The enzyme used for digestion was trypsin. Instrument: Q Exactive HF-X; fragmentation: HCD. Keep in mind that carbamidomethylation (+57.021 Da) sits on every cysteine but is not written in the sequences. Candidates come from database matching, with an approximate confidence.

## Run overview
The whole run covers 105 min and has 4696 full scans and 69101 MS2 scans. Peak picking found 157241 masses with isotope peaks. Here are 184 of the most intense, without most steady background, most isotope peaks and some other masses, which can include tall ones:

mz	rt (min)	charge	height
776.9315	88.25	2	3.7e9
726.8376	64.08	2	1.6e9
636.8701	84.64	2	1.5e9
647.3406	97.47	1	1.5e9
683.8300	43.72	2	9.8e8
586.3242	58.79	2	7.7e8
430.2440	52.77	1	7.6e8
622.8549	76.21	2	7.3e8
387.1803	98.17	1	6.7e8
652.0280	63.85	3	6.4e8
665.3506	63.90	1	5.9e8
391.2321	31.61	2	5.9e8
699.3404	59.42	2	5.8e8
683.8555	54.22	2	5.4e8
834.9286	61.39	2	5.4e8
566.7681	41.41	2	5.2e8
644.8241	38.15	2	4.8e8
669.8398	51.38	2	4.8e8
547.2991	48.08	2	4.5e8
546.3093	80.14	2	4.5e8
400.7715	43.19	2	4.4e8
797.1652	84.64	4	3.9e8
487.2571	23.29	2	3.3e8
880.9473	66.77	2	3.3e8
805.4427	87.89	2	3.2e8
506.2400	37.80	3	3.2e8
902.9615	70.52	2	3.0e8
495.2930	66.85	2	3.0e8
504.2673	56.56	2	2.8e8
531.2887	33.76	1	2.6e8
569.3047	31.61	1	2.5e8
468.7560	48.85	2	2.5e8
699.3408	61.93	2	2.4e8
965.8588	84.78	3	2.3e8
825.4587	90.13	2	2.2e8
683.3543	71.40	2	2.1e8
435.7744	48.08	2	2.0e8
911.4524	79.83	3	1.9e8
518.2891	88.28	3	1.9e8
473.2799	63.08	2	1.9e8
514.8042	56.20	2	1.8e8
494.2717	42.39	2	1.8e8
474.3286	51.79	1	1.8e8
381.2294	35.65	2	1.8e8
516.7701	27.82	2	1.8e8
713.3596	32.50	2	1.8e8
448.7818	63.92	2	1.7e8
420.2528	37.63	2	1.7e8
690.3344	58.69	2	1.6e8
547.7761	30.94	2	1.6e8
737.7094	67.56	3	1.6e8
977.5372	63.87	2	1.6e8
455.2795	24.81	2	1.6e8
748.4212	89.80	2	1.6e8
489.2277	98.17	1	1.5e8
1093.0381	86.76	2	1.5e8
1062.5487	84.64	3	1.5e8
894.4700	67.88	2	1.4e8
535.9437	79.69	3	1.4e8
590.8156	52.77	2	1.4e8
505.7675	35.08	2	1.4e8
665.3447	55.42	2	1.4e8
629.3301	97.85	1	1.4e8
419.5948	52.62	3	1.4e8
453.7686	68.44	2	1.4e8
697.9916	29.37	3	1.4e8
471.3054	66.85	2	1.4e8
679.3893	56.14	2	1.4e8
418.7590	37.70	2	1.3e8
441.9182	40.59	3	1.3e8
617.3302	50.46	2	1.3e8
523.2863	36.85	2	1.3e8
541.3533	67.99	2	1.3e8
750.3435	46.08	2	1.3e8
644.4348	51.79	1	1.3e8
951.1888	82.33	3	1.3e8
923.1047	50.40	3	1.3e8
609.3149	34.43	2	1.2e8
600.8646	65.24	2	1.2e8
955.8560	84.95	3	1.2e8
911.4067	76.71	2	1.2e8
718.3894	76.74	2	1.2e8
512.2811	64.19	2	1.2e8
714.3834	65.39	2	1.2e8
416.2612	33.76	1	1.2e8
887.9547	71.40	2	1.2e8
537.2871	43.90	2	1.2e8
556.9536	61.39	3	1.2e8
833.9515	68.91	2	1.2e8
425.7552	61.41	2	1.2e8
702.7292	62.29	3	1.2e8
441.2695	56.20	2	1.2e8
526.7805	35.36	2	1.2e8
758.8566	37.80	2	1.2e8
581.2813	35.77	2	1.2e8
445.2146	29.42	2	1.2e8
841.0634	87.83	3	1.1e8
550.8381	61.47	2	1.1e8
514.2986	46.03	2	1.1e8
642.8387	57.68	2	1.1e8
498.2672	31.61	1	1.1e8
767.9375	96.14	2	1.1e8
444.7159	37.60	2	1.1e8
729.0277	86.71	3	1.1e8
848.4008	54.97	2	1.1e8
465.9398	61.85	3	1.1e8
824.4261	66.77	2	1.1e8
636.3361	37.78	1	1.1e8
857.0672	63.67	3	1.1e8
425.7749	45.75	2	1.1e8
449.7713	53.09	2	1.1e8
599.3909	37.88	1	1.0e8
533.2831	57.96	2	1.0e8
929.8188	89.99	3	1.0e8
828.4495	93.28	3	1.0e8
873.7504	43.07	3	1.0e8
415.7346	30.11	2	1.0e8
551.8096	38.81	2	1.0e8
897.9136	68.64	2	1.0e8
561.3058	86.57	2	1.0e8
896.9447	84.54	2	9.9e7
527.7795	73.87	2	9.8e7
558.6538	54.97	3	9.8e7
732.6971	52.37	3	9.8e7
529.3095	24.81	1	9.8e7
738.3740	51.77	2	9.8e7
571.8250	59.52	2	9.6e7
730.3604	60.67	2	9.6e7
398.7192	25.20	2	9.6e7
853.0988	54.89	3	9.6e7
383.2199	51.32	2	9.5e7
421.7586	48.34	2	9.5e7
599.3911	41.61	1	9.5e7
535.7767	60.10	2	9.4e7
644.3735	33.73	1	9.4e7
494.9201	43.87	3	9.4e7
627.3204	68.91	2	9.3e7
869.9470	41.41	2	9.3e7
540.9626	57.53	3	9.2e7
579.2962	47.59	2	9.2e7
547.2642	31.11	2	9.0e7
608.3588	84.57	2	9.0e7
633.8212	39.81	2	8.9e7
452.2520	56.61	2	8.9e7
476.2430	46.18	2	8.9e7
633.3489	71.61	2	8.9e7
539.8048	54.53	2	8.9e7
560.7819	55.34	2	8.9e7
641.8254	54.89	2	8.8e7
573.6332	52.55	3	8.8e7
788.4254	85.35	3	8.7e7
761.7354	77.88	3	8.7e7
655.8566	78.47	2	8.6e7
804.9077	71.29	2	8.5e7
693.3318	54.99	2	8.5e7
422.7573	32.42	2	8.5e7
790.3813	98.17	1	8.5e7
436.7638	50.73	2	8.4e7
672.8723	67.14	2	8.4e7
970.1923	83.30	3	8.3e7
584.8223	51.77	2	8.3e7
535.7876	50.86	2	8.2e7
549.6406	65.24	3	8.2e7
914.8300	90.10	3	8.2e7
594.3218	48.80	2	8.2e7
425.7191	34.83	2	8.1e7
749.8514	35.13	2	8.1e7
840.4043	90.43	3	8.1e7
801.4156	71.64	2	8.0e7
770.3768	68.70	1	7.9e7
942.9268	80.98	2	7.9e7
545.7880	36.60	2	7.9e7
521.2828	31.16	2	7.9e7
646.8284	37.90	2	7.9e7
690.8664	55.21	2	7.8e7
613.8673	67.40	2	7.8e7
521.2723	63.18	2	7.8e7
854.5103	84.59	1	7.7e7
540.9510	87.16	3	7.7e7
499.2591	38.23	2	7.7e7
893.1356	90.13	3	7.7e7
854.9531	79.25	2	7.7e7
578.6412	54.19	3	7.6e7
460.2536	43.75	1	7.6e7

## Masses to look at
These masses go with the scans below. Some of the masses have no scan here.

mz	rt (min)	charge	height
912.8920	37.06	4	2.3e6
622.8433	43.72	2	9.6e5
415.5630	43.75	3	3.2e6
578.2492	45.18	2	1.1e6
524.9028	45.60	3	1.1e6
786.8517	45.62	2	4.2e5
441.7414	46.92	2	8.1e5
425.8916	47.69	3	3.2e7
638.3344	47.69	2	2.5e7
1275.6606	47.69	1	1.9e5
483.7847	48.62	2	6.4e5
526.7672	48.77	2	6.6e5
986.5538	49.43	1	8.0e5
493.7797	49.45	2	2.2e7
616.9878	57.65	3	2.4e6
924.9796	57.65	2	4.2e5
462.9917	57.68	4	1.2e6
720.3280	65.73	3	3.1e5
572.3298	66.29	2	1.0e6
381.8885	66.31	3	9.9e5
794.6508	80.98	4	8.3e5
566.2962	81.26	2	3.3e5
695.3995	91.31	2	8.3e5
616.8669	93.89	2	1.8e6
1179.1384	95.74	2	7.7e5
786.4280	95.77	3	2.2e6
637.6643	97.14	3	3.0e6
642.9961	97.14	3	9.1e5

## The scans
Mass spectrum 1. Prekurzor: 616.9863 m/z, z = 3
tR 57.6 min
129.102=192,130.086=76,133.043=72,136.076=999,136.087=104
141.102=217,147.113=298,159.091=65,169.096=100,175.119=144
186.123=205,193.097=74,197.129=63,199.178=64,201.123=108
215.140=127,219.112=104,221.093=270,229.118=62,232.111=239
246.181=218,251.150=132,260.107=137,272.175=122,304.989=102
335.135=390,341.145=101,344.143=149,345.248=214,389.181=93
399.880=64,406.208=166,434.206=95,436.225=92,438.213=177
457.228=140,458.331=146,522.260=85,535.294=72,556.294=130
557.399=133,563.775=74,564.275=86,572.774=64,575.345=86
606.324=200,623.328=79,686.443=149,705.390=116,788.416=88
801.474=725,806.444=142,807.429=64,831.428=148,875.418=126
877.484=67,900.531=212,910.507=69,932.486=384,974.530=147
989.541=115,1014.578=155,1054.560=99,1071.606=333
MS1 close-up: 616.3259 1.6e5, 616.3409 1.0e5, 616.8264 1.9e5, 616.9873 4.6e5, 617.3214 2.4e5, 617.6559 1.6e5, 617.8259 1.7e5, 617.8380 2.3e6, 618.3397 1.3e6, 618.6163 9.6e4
Likeliest peptide: CVIHIHDPATVAVASMK (secure)
Annotation: 147.113 [y1], 436.225 [y4], 535.294 [y5], 606.324 [y6], 705.390 [y7], 806.444 [y8], 877.484 [y9], 974.530 [y10], 260.107 [b2], 623.328 [b5], 875.418 [b7], 438.213 [b7++], 522.260 [b9++], 572.774 [b10++], 129.102 [y1-H2O], 130.086 [y1-NH3], 563.775 [b10-H2O++], 133.043 [a1], 232.111 [a2], 564.275 [b10-H2O++ isotope]

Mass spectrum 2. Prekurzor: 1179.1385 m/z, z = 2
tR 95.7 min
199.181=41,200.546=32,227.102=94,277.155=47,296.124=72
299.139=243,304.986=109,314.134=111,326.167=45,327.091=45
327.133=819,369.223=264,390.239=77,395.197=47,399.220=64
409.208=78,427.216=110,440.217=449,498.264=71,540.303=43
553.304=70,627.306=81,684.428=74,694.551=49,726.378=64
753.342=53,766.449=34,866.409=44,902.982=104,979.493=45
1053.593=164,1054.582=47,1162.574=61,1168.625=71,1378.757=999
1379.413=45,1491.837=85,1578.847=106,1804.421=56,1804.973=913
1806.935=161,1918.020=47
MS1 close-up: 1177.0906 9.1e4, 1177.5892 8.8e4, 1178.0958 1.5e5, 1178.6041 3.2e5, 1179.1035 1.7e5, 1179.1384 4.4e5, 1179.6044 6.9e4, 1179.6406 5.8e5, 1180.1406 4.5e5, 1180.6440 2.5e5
Likeliest peptide: YYILPESLPIDTLLVEEPPR (secure)
Annotation: 369.223 [y3], 498.264 [y4], 627.306 [y5], 726.378 [y6], 1053.593 [y9], 1168.625 [y10], 1378.757 [y12], 1491.837 [y13], 1578.847 [y14], 1804.973 [y16], 902.982 [y16++], 1918.020 [y17], 327.133 [b2], 440.217 [b3], 553.304 [b4], 299.139 [a2], 227.102 [PE internal], 277.155 [YI internal], 296.124 [PES-H2O internal], 314.134 [PES internal], 390.239 [YIL internal], 427.216 [LPES internal], 540.303 [PIDTL internal]

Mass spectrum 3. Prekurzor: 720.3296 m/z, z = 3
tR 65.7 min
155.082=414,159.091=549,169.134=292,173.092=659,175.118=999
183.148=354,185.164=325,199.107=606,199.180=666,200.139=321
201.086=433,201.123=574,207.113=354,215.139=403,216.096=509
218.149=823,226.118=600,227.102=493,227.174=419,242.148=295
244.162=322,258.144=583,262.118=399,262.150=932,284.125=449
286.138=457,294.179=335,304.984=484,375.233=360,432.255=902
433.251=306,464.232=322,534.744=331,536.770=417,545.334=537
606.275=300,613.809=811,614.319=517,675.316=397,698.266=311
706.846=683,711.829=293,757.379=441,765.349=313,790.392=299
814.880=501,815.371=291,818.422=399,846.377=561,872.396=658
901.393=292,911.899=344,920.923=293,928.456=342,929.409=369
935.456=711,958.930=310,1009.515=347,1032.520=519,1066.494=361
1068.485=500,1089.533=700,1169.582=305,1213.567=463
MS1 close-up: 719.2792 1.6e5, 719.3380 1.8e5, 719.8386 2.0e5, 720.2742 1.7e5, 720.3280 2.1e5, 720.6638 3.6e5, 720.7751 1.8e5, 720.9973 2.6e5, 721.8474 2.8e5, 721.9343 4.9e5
Likeliest peptide: EATNDDTWGPHGSIMSEIAK (secure)
Annotation: 218.149 [y2], 536.770 [y10++], 1169.582 [y11], 613.809 [y12++], 706.846 [y13++], 757.379 [y14++], 814.880 [y15++], 872.396 [y16++], 929.409 [y17++], 201.086 [b2], 200.139 [y2-H2O], 201.123 [y2-NH3], 920.923 [y17-NH3++], 284.125 [b3-H2O], 173.092 [a2], 258.144 [GSI internal], 159.091 [immonium W]

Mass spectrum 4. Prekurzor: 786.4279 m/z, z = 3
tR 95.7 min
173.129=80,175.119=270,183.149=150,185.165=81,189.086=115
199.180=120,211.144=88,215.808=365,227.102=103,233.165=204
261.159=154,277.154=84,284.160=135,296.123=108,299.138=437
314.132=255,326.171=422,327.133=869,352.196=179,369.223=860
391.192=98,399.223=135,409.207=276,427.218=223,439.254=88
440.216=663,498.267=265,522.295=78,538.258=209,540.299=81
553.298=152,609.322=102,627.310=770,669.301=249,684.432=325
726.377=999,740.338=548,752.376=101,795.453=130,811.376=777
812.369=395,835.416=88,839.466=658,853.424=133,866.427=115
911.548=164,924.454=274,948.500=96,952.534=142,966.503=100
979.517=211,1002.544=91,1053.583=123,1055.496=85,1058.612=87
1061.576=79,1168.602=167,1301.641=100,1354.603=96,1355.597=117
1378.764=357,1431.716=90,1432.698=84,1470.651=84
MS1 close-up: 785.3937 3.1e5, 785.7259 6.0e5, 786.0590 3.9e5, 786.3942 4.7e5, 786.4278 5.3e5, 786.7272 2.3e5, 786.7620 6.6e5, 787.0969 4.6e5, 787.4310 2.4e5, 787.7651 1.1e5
The same neutral mass as scan 2, at another charge and at about the same time. Recurring here: scan 2's b4, y3, y4, y5, y6, y9, y10 and y12.
Likeliest peptide: YYILPESLPIDTLLVEEPPR (secure)
Annotation: 175.119 [y1], 369.223 [y3], 498.267 [y4], 627.310 [y5], 726.377 [y6], 839.466 [y7], 952.534 [y8], 1053.583 [y9], 1168.602 [y10], 1378.764 [y12], 327.133 [b2], 440.216 [b3], 553.298 [b4], 866.427 [b7], 979.517 [b8], 352.196 [y3-NH3], 299.138 [a2], 183.149 [LP-CO internal], 211.144 [LP internal], 227.102 [PE internal], 277.154 [YI internal], 296.123 [PES-H2O internal], 314.132 [PES internal], 326.171 [PID internal], 427.218 [LPES internal], 439.254 [LPID internal], 540.299 [PIDTL internal]

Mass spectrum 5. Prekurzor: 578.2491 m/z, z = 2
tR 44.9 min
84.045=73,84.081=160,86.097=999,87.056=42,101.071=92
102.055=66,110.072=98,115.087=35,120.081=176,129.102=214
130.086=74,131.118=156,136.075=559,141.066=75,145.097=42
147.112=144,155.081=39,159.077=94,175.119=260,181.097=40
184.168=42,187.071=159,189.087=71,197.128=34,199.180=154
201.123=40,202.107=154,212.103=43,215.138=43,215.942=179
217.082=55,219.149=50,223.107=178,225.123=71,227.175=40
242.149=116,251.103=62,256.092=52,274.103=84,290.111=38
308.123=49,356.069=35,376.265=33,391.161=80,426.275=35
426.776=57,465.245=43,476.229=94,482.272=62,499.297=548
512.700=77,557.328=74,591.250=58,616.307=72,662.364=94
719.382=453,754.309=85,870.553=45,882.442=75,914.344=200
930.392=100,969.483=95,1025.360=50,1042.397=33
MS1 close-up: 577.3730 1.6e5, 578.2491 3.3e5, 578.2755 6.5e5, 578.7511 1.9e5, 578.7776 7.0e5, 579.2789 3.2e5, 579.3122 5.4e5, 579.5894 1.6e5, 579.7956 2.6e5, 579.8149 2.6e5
Likeliest peptide: IQCYDWDR (secure)
Annotation: 175.119 [y1], 476.229 [y3], 591.250 [y4], 754.309 [y5], 914.344 [y6], 1042.397 [y7], 242.149 [b2], 512.700 [y7-H2O++], 225.123 [b2-NH3], 84.045 [immonium Q-NH3], 86.097 [immonium L/I], 101.071 [immonium Q], 136.075 [immonium Y]

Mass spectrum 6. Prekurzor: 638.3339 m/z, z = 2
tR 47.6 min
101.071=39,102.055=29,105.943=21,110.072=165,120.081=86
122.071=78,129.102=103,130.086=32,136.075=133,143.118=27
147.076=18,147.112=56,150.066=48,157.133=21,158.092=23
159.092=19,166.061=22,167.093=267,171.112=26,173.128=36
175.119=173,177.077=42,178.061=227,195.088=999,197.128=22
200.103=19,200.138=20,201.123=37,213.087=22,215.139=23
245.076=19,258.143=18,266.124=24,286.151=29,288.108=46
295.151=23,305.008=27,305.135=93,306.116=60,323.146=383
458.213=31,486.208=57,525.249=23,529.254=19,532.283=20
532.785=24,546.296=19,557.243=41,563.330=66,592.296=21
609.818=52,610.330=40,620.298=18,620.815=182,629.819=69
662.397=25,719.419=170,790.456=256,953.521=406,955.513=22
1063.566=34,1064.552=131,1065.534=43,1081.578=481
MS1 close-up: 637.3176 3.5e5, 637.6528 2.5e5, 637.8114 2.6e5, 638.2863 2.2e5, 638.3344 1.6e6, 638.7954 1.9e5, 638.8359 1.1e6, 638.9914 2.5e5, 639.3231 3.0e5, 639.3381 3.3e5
Likeliest peptide: GHQYAGVFLQR (secure)
Annotation: 175.119 [y1], 563.330 [y4], 662.397 [y5], 719.419 [y6], 790.456 [y7], 953.521 [y8], 1081.578 [y9], 609.818 [y10++], 195.088 [b2], 323.146 [b3], 486.208 [b4], 557.243 [b5], 158.092 [y1-NH3], 286.151 [y2-NH3], 1064.552 [y9-NH3], 177.077 [b2-H2O], 305.135 [b3-H2O], 306.116 [b3-NH3], 167.093 [a2], 295.151 [a3], 458.213 [a4], 529.254 [a5], 629.819 [parent-NH3++], 266.124 [HQ internal], 101.071 [immonium Q], 110.072 [immonium H], 120.081 [immonium F], 136.075 [immonium Y]

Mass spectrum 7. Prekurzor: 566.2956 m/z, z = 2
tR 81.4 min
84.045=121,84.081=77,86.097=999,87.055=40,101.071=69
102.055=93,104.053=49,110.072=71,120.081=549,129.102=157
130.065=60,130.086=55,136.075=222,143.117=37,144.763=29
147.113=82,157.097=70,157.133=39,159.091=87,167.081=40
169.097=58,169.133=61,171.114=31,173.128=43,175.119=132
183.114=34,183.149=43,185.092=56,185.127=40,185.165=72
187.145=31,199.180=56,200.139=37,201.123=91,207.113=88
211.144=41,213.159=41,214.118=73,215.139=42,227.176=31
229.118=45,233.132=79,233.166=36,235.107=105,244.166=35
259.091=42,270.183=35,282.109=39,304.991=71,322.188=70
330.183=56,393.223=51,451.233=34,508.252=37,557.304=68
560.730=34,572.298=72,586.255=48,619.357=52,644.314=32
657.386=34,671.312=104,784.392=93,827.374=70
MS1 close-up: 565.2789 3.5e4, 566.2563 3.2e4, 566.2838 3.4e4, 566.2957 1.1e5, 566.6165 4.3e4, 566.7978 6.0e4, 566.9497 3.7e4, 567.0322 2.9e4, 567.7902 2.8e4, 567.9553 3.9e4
Likeliest peptide: FSLLYDAFR (probable)
Annotation: 175.119 [y1], 322.188 [y2], 393.223 [y3], 508.252 [y4], 671.312 [y5], 784.392 [y6], 235.107 [b2], 330.183 [b3-H2O], 207.113 [a2], 173.128 [SL-CO internal], 183.114 [SL-H2O internal], 199.180 [LL-CO internal], 201.123 [SL internal], 227.176 [LL internal], 86.097 [immonium L/I], 120.081 [immonium F], 136.075 [immonium Y]

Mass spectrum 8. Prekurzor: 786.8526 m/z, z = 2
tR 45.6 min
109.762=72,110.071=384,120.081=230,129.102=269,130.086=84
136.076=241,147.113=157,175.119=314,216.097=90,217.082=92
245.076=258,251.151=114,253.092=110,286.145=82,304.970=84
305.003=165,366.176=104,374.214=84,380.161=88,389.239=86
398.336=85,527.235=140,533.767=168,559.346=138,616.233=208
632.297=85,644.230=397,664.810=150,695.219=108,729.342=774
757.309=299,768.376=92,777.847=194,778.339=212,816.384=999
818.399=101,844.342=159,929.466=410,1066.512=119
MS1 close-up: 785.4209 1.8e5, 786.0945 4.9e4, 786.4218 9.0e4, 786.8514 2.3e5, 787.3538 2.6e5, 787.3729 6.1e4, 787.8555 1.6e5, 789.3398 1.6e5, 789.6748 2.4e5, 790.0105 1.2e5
Likeliest peptide: DEFDHLSPEEAQR (secure)
Annotation: 175.119 [y1], 374.214 [y3], 632.297 [y5], 729.342 [y6], 816.384 [y7], 929.466 [y8], 1066.512 [y9], 533.767 [y9++], 664.810 [y11++], 245.076 [b2], 644.230 [b5], 757.309 [b6], 844.342 [b7], 217.082 [a2], 616.233 [a5], 777.847 [parent-H2O++], 778.339 [parent-NH3++], 251.151 [HL internal], 253.092 [DH internal], 366.176 [DHL internal], 110.071 [immonium H], 120.081 [immonium F]

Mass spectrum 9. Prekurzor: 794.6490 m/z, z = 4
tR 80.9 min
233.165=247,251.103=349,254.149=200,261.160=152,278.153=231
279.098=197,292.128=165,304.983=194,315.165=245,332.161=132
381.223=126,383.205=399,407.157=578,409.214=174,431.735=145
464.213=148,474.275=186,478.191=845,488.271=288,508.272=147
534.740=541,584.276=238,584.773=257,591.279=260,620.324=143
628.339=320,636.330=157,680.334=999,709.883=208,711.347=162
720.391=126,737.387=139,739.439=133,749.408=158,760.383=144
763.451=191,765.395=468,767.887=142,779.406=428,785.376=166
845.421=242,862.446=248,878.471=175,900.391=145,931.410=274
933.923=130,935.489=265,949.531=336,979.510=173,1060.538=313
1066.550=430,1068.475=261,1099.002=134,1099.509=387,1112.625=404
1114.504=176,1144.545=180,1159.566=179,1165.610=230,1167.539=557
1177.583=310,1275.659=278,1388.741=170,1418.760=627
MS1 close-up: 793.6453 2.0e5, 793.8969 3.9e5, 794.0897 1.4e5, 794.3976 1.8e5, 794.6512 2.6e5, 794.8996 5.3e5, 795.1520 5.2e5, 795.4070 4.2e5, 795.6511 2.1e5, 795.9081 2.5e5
Likeliest peptide: no reliable match

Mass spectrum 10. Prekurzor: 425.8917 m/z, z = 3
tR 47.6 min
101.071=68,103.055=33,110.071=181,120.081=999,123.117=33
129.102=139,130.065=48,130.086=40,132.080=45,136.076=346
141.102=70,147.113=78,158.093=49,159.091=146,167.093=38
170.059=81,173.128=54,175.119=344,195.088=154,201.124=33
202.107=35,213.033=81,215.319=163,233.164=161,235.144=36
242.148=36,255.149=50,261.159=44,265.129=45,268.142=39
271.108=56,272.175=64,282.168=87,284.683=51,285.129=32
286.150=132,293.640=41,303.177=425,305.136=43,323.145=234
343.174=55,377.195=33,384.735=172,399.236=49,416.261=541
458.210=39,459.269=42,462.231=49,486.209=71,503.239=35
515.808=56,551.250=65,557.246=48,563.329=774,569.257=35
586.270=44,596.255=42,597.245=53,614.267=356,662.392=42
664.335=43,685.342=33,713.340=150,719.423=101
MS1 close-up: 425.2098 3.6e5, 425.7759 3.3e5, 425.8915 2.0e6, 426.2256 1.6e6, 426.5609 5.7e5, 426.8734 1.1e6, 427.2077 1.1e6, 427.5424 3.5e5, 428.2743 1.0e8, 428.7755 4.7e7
Same neutral mass as scan 6, at another charge and at about the same time. Shared peaks include that scan's b2, b3, b4, b5, y1, y4, y5 and y6.
Likeliest peptide: GHQYAGVFLQR (secure)
Annotation: 175.119 [y1], 303.177 [y2], 416.261 [y3], 563.329 [y4], 282.168 [y4++], 662.392 [y5], 719.423 [y6], 195.088 [b2], 323.145 [b3], 486.209 [b4], 557.246 [b5], 614.267 [b6], 713.340 [b7], 158.093 [y1-NH3], 286.150 [y2-NH3], 399.236 [y3-NH3], 305.136 [b3-H2O], 596.255 [b6-H2O], 597.245 [b6-NH3], 167.093 [a2], 586.270 [a6], 685.342 [a7], 233.164 [FL-CO internal], 242.148 [LQ internal], 261.159 [FL internal], 101.071 [immonium Q], 110.071 [immonium H], 120.081 [immonium F], 136.076 [immonium Y]

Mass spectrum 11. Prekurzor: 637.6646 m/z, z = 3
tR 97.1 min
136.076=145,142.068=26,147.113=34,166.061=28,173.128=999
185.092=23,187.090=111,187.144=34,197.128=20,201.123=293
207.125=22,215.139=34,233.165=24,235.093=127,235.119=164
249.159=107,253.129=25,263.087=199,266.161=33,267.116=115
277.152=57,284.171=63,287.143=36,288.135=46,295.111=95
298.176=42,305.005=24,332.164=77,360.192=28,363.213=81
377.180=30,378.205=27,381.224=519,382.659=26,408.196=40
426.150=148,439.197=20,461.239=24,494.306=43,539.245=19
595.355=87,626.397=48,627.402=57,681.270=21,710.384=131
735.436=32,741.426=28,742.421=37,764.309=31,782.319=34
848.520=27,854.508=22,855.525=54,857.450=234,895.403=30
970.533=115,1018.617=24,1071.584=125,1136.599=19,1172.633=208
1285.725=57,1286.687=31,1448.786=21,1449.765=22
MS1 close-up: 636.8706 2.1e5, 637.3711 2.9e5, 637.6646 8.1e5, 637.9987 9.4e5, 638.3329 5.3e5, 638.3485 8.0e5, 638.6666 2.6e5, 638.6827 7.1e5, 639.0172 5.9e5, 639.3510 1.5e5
Likeliest peptide: SIMMYLTTLFDTLPHK (secure)
Annotation: 147.113 [y1], 284.171 [y2], 381.224 [y3], 494.306 [y4], 595.355 [y5], 710.384 [y6], 857.450 [y7], 970.533 [y8], 1071.584 [y9], 1172.633 [y10], 1285.725 [y11], 1448.786 [y12], 201.123 [b2], 332.164 [b3], 266.161 [y2-H2O], 363.213 [y3-H2O], 173.128 [a2], 187.144 [LT-CO internal], 197.128 [LT-H2O internal], 207.125 [PH-CO internal], 215.139 [LT internal], 235.093 [MM-CO internal], 235.119 [PH internal], 249.159 [YL-CO internal], 263.087 [MM internal], 267.116 [MY-CO internal], 277.152 [YL internal], 295.111 [MY internal], 360.192 [YLT-H2O internal], 378.205 [YLT internal], 408.196 [MYL internal], 426.150 [MMY internal], 136.076 [immonium Y]

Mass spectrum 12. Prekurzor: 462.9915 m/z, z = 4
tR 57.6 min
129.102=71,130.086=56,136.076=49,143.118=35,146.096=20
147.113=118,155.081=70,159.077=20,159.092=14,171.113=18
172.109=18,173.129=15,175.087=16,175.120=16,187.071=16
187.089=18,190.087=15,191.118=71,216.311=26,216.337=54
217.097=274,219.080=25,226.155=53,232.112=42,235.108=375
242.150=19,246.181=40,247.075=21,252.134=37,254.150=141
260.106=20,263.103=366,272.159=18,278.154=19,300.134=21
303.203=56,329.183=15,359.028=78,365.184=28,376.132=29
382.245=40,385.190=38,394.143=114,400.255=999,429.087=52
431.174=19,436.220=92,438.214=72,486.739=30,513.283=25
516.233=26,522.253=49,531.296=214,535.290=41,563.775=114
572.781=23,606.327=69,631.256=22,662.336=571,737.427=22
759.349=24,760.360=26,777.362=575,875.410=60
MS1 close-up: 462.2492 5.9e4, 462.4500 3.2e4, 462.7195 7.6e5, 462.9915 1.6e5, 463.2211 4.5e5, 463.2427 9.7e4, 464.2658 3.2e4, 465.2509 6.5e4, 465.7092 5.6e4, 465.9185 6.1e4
The same neutral mass as scan 1, in a different charge state and at about the same time. The peaks in common include that scan's b7, b7++, b9++, b10++, y1, y4, y5 and y6.
Likeliest peptide: CVIHIHDPATVAVASMK (probable)
Annotation: 147.113 [y1], 278.154 [y2], 365.184 [y3], 436.220 [y4], 535.290 [y5], 606.327 [y6], 260.106 [b2], 875.410 [b7], 438.214 [b7++], 486.739 [b8++], 522.253 [b9++], 572.781 [b10++], 129.102 [y1-H2O], 130.086 [y1-NH3], 563.775 [b10-H2O++], 232.112 [a2]

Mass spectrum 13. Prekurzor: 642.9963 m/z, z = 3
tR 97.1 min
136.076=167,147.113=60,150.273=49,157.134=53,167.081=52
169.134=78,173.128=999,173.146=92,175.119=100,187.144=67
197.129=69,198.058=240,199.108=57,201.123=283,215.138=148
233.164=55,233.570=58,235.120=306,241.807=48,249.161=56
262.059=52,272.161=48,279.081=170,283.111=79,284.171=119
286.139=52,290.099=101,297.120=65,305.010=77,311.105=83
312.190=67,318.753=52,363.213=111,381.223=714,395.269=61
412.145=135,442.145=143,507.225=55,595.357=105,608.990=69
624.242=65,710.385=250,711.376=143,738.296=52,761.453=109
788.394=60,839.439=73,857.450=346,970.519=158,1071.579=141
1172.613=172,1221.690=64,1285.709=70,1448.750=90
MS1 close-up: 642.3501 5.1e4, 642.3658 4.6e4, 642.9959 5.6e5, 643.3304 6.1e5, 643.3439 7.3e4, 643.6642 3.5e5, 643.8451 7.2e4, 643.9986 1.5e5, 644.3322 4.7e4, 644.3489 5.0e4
Compared with scan 11, the neutral mass is about 16.00 Da heavier. Shared peaks include that scan's y3, y5, y6, y7, y8, y9, y10 and y11.
Likeliest peptide: SIMM(+15.99)YLTTLFDTLPHK (uncertain); else SIM(+15.99)MYLTTLFDTLPHK (uncertain)
Annotation for the first candidate: 147.113 [y1], 284.171 [y2], 381.223 [y3], 595.357 [y5], 710.385 [y6], 857.450 [y7], 970.519 [y8], 1071.579 [y9], 1172.613 [y10], 1285.709 [y11], 1448.750 [y12], 201.123 [b2], 363.213 [y3-H2O], 839.439 [y7-H2O], 624.242 [b5-H2O], 173.128 [a2], 187.144 [LT-CO internal], 197.129 [LT-H2O internal], 215.138 [LT internal], 235.120 [PH internal], 279.081 [MM(+15.99) internal], 283.111 [M(+15.99)Y-CO internal], 311.105 [M(+15.99)Y internal], 312.190 [TLP internal], 442.145 [MM(+15.99)Y internal], 136.076 [immonium Y]

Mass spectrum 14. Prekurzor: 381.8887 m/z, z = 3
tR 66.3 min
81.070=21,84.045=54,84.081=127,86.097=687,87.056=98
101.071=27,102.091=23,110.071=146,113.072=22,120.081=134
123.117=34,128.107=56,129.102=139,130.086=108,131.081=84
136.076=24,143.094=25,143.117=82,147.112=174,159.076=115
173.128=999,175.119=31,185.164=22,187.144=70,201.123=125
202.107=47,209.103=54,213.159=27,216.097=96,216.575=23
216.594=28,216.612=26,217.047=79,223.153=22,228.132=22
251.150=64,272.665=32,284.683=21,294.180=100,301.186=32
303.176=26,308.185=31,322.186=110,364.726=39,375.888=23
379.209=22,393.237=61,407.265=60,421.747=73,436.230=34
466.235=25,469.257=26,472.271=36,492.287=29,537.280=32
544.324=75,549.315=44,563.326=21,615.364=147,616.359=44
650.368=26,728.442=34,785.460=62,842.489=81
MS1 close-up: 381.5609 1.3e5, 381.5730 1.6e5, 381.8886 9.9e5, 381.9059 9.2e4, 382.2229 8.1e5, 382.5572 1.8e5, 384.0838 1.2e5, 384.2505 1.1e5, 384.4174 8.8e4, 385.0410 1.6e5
Likeliest peptide: SLTGGIAHLFK (secure)
Annotation: 147.112 [y1], 294.180 [y2], 407.265 [y3], 544.324 [y4], 272.665 [y4++], 615.364 [y5], 308.185 [y5++], 728.442 [y6], 364.726 [y6++], 785.460 [y7], 393.237 [y7++], 842.489 [y8], 421.747 [y8++], 472.271 [y9++], 201.123 [b2], 129.102 [y1-H2O], 130.086 [y1-NH3], 173.128 [a2], 375.888 [parent-H2O+++], 131.081 [TG-CO internal], 159.076 [TG internal], 209.103 [AH internal], 216.097 [TGG internal], 223.153 [HL-CO internal], 228.132 [GGI internal], 251.150 [HL internal], 322.186 [IAH internal], 379.209 [GIAH internal], 469.257 [AHLF internal], 84.081 [immonium K-NH3], 86.097 [immonium L/I], 110.071 [immonium H], 120.081 [immonium F]

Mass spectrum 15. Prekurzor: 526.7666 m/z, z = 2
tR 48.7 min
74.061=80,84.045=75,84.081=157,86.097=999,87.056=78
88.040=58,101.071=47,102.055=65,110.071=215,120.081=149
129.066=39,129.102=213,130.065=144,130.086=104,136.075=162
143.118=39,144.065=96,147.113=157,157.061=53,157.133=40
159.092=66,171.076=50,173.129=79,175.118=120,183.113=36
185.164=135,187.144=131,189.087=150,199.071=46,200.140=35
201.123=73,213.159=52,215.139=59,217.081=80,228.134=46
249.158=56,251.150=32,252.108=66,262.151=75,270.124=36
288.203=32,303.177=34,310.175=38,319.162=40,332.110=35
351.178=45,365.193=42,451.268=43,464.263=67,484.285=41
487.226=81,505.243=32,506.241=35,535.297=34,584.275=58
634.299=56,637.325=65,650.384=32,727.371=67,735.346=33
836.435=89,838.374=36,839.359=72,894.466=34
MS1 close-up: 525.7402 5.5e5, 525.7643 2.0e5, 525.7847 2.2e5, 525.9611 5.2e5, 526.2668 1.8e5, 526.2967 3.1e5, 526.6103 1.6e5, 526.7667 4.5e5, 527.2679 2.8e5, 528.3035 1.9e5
Likeliest peptide: DTDAINLYK (secure)
Annotation: 147.113 [y1], 310.175 [y2], 650.384 [y5], 217.081 [b2], 332.110 [b3], 129.102 [y1-H2O], 130.086 [y1-NH3], 199.071 [b2-H2O], 88.040 [a1], 189.087 [a2], 74.061 [immonium T], 84.081 [immonium K-NH3], 86.097 [immonium L/I], 87.056 [immonium N], 136.075 [immonium Y]

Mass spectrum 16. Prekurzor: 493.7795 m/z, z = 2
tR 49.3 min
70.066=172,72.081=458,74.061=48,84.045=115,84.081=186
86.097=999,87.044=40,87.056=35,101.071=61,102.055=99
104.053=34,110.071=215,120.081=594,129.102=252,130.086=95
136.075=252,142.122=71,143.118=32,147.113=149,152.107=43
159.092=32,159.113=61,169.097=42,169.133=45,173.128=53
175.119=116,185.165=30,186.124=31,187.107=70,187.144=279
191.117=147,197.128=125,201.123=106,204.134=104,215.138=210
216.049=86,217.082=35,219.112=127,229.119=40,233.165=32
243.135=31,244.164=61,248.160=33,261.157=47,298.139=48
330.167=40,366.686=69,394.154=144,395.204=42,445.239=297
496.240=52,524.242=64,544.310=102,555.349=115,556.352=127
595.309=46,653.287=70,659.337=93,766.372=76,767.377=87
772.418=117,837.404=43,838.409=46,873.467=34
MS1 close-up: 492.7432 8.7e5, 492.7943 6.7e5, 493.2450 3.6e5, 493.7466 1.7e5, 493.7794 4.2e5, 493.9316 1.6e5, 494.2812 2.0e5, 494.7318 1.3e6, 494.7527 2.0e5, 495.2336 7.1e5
Likeliest peptide: LTLDVPSNK (secure)
Annotation: 147.113 [y1], 261.157 [y2], 445.239 [y4], 544.310 [y5], 659.337 [y6], 330.167 [y6++], 772.418 [y7], 873.467 [y8], 215.138 [b2], 129.102 [y1-H2O], 130.086 [y1-NH3], 197.128 [b2-H2O], 187.144 [a2], 201.123 [LD-CO internal], 229.119 [LD internal], 70.066 [immonium P], 72.081 [immonium V], 74.061 [immonium T], 84.081 [immonium K-NH3], 86.097 [immonium L/I], 87.056 [immonium N]

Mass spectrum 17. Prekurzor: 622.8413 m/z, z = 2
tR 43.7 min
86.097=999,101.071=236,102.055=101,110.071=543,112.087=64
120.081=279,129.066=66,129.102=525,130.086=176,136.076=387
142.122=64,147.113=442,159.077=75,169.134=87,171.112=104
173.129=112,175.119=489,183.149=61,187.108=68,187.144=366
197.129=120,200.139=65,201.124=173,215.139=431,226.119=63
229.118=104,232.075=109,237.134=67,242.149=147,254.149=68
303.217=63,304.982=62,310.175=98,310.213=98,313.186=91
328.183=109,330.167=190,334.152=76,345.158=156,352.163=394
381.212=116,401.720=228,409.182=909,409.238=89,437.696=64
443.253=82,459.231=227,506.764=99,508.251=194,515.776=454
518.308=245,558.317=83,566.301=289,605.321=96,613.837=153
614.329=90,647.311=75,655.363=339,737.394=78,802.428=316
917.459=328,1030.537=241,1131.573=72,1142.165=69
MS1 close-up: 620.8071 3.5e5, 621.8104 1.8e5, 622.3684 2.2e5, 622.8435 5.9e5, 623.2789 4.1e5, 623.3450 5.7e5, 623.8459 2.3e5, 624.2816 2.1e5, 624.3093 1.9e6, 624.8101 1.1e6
Likeliest peptide: LTLDFHSNK(+14.02)R (favoured)
Annotation: 175.119 [y1], 518.308 [y4], 655.363 [y5], 328.183 [y5++], 802.428 [y6], 401.720 [y6++], 917.459 [y7], 459.231 [y7++], 1030.537 [y8], 515.776 [y8++], 1131.573 [y9], 566.301 [y9++], 215.139 [b2], 443.253 [b4], 506.764 [y8-H2O++], 197.129 [b2-H2O], 310.213 [b3-H2O], 187.144 [a2], 613.837 [parent-H2O++], 614.329 [parent-NH3++], 201.124 [LD-CO internal], 229.118 [LD internal], 330.167 [TLD internal], 86.097 [immonium L/I], 110.071 [immonium H], 112.087 [immonium R-NH3], 120.081 [immonium F]

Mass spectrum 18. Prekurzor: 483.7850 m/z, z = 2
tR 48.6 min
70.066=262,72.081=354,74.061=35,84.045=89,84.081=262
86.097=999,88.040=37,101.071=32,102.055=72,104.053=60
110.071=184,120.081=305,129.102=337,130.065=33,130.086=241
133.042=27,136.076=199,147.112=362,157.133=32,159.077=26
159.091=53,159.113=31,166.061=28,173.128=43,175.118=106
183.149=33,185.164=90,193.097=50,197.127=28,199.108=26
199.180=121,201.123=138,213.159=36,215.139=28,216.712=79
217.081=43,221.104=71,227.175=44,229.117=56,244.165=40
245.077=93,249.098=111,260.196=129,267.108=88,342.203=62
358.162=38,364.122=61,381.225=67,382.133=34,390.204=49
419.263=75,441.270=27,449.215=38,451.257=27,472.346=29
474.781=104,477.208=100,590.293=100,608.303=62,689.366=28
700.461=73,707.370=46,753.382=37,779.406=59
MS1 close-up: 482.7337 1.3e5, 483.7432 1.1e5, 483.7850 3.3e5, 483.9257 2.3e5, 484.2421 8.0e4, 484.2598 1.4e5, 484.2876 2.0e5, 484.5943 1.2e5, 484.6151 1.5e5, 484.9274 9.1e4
Likeliest peptide: EHDILVIK (secure)
Annotation: 147.112 [y1], 260.196 [y2], 472.346 [y4], 700.461 [y6], 419.263 [y7++], 267.108 [b2], 382.133 [b3], 608.303 [b5], 707.370 [b6], 129.102 [y1-H2O], 130.086 [y1-NH3], 249.098 [b2-H2O], 364.122 [b3-H2O], 477.208 [b4-H2O], 590.293 [b5-H2O], 689.366 [b6-H2O], 102.055 [a1], 474.781 [parent-H2O++], 185.164 [LV-CO internal], 199.180 [IL-CO internal], 201.123 [DI-CO internal], 213.159 [LV internal], 227.175 [IL internal], 229.117 [DI internal], 342.203 [DIL internal], 441.270 [DILV internal], 72.081 [immonium V], 84.045 [immonium E-H2O], 84.081 [immonium K-NH3], 86.097 [immonium L/I], 88.040 [immonium D], 110.071 [immonium H]

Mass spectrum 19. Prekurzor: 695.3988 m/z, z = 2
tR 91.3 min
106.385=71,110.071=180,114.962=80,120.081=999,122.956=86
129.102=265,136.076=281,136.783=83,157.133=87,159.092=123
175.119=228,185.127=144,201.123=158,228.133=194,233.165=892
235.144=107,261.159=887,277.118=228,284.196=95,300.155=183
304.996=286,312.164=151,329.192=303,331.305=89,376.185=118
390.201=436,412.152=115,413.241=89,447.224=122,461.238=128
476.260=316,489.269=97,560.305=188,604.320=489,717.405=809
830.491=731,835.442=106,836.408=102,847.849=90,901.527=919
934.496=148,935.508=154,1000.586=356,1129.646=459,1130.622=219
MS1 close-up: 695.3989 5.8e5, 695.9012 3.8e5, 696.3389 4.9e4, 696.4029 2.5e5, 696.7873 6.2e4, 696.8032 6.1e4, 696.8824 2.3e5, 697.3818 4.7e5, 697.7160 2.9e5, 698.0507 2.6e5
Likeliest peptide: LFEVAILQFPGR (secure)
Annotation: 175.119 [y1], 329.192 [y3], 476.260 [y4], 604.320 [y5], 717.405 [y6], 830.491 [y7], 901.527 [y8], 1000.586 [y9], 1129.646 [y10], 261.159 [b2], 390.201 [b3], 489.269 [b4], 560.305 [b5], 312.164 [y3-NH3], 233.165 [a2], 157.133 [AI-CO internal], 185.127 [AI internal], 277.118 [FE internal], 284.196 [VAI internal], 300.155 [EVA internal], 376.185 [FEV internal], 413.241 [EVAI internal], 447.224 [FEVA internal], 120.081 [immonium F]

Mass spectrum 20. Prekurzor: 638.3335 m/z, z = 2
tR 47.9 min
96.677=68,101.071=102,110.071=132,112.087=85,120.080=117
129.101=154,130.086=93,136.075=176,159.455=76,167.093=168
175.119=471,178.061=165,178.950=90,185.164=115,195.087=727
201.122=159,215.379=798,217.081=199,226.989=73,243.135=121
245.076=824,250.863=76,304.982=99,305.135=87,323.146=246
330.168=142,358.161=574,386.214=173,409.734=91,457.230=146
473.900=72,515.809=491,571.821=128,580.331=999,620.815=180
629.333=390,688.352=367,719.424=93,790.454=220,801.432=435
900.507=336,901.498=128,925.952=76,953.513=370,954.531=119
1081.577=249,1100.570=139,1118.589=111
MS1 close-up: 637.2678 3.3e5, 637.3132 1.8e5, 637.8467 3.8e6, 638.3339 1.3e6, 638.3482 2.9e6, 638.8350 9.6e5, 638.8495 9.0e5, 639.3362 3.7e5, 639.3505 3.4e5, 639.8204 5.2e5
The same precursor as scan 6 and at about the same time. The peaks in common include scan 6's b2, b3, y1, y6, y7, y8 and y9.
Likeliest peptide: GHQYAGVFLQR (secure)
Annotation: 175.119 [y1], 719.424 [y6], 790.454 [y7], 953.513 [y8], 1081.577 [y9], 195.087 [b2], 323.146 [b3], 305.135 [b3-H2O], 167.093 [a2], 629.333 [parent-H2O++], 101.071 [immonium Q], 110.071 [immonium H], 112.087 [immonium R-NH3], 120.080 [immonium F], 136.075 [immonium Y]

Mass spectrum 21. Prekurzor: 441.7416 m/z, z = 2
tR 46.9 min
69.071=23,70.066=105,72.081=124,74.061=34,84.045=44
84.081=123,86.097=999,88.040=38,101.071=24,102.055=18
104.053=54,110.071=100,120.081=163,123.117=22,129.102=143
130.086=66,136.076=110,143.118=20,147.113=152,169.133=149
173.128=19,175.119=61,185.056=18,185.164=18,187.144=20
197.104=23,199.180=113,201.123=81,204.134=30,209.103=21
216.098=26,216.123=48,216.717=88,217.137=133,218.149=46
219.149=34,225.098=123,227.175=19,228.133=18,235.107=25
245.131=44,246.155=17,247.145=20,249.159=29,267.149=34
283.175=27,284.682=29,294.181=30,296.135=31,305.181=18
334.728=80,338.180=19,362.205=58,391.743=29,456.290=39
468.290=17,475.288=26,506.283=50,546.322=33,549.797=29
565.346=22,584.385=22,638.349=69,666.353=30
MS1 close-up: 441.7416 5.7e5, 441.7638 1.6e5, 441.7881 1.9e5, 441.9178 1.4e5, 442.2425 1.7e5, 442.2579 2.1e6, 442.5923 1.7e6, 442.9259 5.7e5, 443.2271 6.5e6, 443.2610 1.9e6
Likeliest peptide: IMYLGTGK (secure)
Annotation: 147.113 [y1], 204.134 [y2], 305.181 [y3], 362.205 [y4], 475.288 [y5], 638.349 [y6], 245.131 [b2], 129.102 [y1-H2O], 130.086 [y1-NH3], 217.137 [a2], 216.098 [GTG internal], 74.061 [immonium T], 84.081 [immonium K-NH3], 86.097 [immonium L/I], 104.053 [immonium M], 136.076 [immonium Y]

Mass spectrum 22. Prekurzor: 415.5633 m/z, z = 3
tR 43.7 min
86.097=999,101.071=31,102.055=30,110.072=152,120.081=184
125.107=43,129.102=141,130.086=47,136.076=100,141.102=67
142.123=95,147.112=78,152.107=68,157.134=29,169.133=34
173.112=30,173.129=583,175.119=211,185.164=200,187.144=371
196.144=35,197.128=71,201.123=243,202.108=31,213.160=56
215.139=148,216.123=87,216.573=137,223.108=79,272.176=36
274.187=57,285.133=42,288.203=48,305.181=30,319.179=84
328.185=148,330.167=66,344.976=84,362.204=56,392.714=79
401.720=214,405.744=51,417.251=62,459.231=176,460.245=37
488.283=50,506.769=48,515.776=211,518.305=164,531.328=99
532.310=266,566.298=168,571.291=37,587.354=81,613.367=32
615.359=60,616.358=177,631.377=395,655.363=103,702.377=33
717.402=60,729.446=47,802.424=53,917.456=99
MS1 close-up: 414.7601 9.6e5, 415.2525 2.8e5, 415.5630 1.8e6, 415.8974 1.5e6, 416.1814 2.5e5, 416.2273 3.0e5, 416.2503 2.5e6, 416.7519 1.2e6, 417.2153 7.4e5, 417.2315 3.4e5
Likeliest peptide: LTLDFHSNK(+14.02)R (favoured)
Annotation: 175.119 [y1], 518.305 [y4], 655.363 [y5], 328.185 [y5++], 802.424 [y6], 401.720 [y6++], 917.456 [y7], 459.231 [y7++], 515.776 [y8++], 566.298 [y9++], 215.139 [b2], 319.179 [y5-H2O++], 392.714 [y6-H2O++], 506.769 [y8-H2O++], 197.128 [b2-H2O], 187.144 [a2], 285.133 [FH internal], 330.167 [TLD internal], 86.097 [immonium L/I], 110.072 [immonium H], 120.081 [immonium F]

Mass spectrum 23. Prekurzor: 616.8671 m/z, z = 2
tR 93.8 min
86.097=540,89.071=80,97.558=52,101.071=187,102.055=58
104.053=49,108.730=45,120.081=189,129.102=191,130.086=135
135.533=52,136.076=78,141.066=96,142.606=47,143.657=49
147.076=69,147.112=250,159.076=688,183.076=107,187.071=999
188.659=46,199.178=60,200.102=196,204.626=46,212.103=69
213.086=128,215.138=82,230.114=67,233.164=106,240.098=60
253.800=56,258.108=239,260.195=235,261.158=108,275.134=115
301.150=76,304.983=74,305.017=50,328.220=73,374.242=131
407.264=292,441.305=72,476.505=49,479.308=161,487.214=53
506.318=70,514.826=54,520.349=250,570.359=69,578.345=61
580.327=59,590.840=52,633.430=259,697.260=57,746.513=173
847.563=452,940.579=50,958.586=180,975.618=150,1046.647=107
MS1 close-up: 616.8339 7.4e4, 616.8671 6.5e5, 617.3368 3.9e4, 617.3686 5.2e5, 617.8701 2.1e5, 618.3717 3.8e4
Likeliest peptide: DAAQTLLLFLK (secure)
Annotation: 147.112 [y1], 260.195 [y2], 407.264 [y3], 520.349 [y4], 633.430 [y5], 746.513 [y6], 847.563 [y7], 975.618 [y8], 1046.647 [y9], 187.071 [b2], 258.108 [b3], 487.214 [b5], 129.102 [y1-H2O], 130.086 [y1-NH3], 958.586 [y8-NH3], 479.308 [y8-H2O++], 514.826 [y9-H2O++], 240.098 [b3-H2O], 159.076 [a2], 230.114 [a3], 200.102 [AQ internal], 215.138 [TL internal], 233.164 [LF-CO internal], 261.158 [LF internal], 301.150 [AQT internal], 328.220 [TLL internal], 374.242 [LLF internal], 441.305 [TLLL internal], 86.097 [immonium L/I], 101.071 [immonium Q], 120.081 [immonium F]

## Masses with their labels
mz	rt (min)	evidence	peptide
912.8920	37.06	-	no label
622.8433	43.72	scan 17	LTLDFHSNK(+14.02)R (uncertain)
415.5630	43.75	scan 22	LTLDFHSNK(+14.02)R (uncertain)
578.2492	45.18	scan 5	IQCYDWDR
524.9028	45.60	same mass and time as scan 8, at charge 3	DEFDHLSPEEAQR
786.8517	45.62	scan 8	DEFDHLSPEEAQR
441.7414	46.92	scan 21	IMYLGTGK
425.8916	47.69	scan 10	GHQYAGVFLQR
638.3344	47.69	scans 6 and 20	GHQYAGVFLQR
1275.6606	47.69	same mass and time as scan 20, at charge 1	GHQYAGVFLQR
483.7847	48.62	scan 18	EHDILVIK
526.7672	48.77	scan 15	DTDAINLYK
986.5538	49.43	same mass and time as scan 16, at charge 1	LTLDVPSNK
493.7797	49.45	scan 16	LTLDVPSNK
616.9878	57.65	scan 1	CVIHIHDPATVAVASMK
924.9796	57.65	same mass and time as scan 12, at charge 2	CVIHIHDPATVAVASMK
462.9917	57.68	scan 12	CVIHIHDPATVAVASMK
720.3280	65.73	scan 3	EATNDDTWGPHGSIMSEIAK
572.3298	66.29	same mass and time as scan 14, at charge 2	SLTGGIAHLFK
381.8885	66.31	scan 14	SLTGGIAHLFK
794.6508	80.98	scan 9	no label
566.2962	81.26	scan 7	FSLLYDAFR
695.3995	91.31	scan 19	LFEVAILQFPGR
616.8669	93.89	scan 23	DAAQTLLLFLK
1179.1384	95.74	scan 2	YYILPESLPIDTLLVEEPPR
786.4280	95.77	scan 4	YYILPESLPIDTLLVEEPPR
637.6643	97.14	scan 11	SIMMYLTTLFDTLPHK
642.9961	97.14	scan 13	SIMM(+15.99)YLTTLFDTLPHK (site uncertain)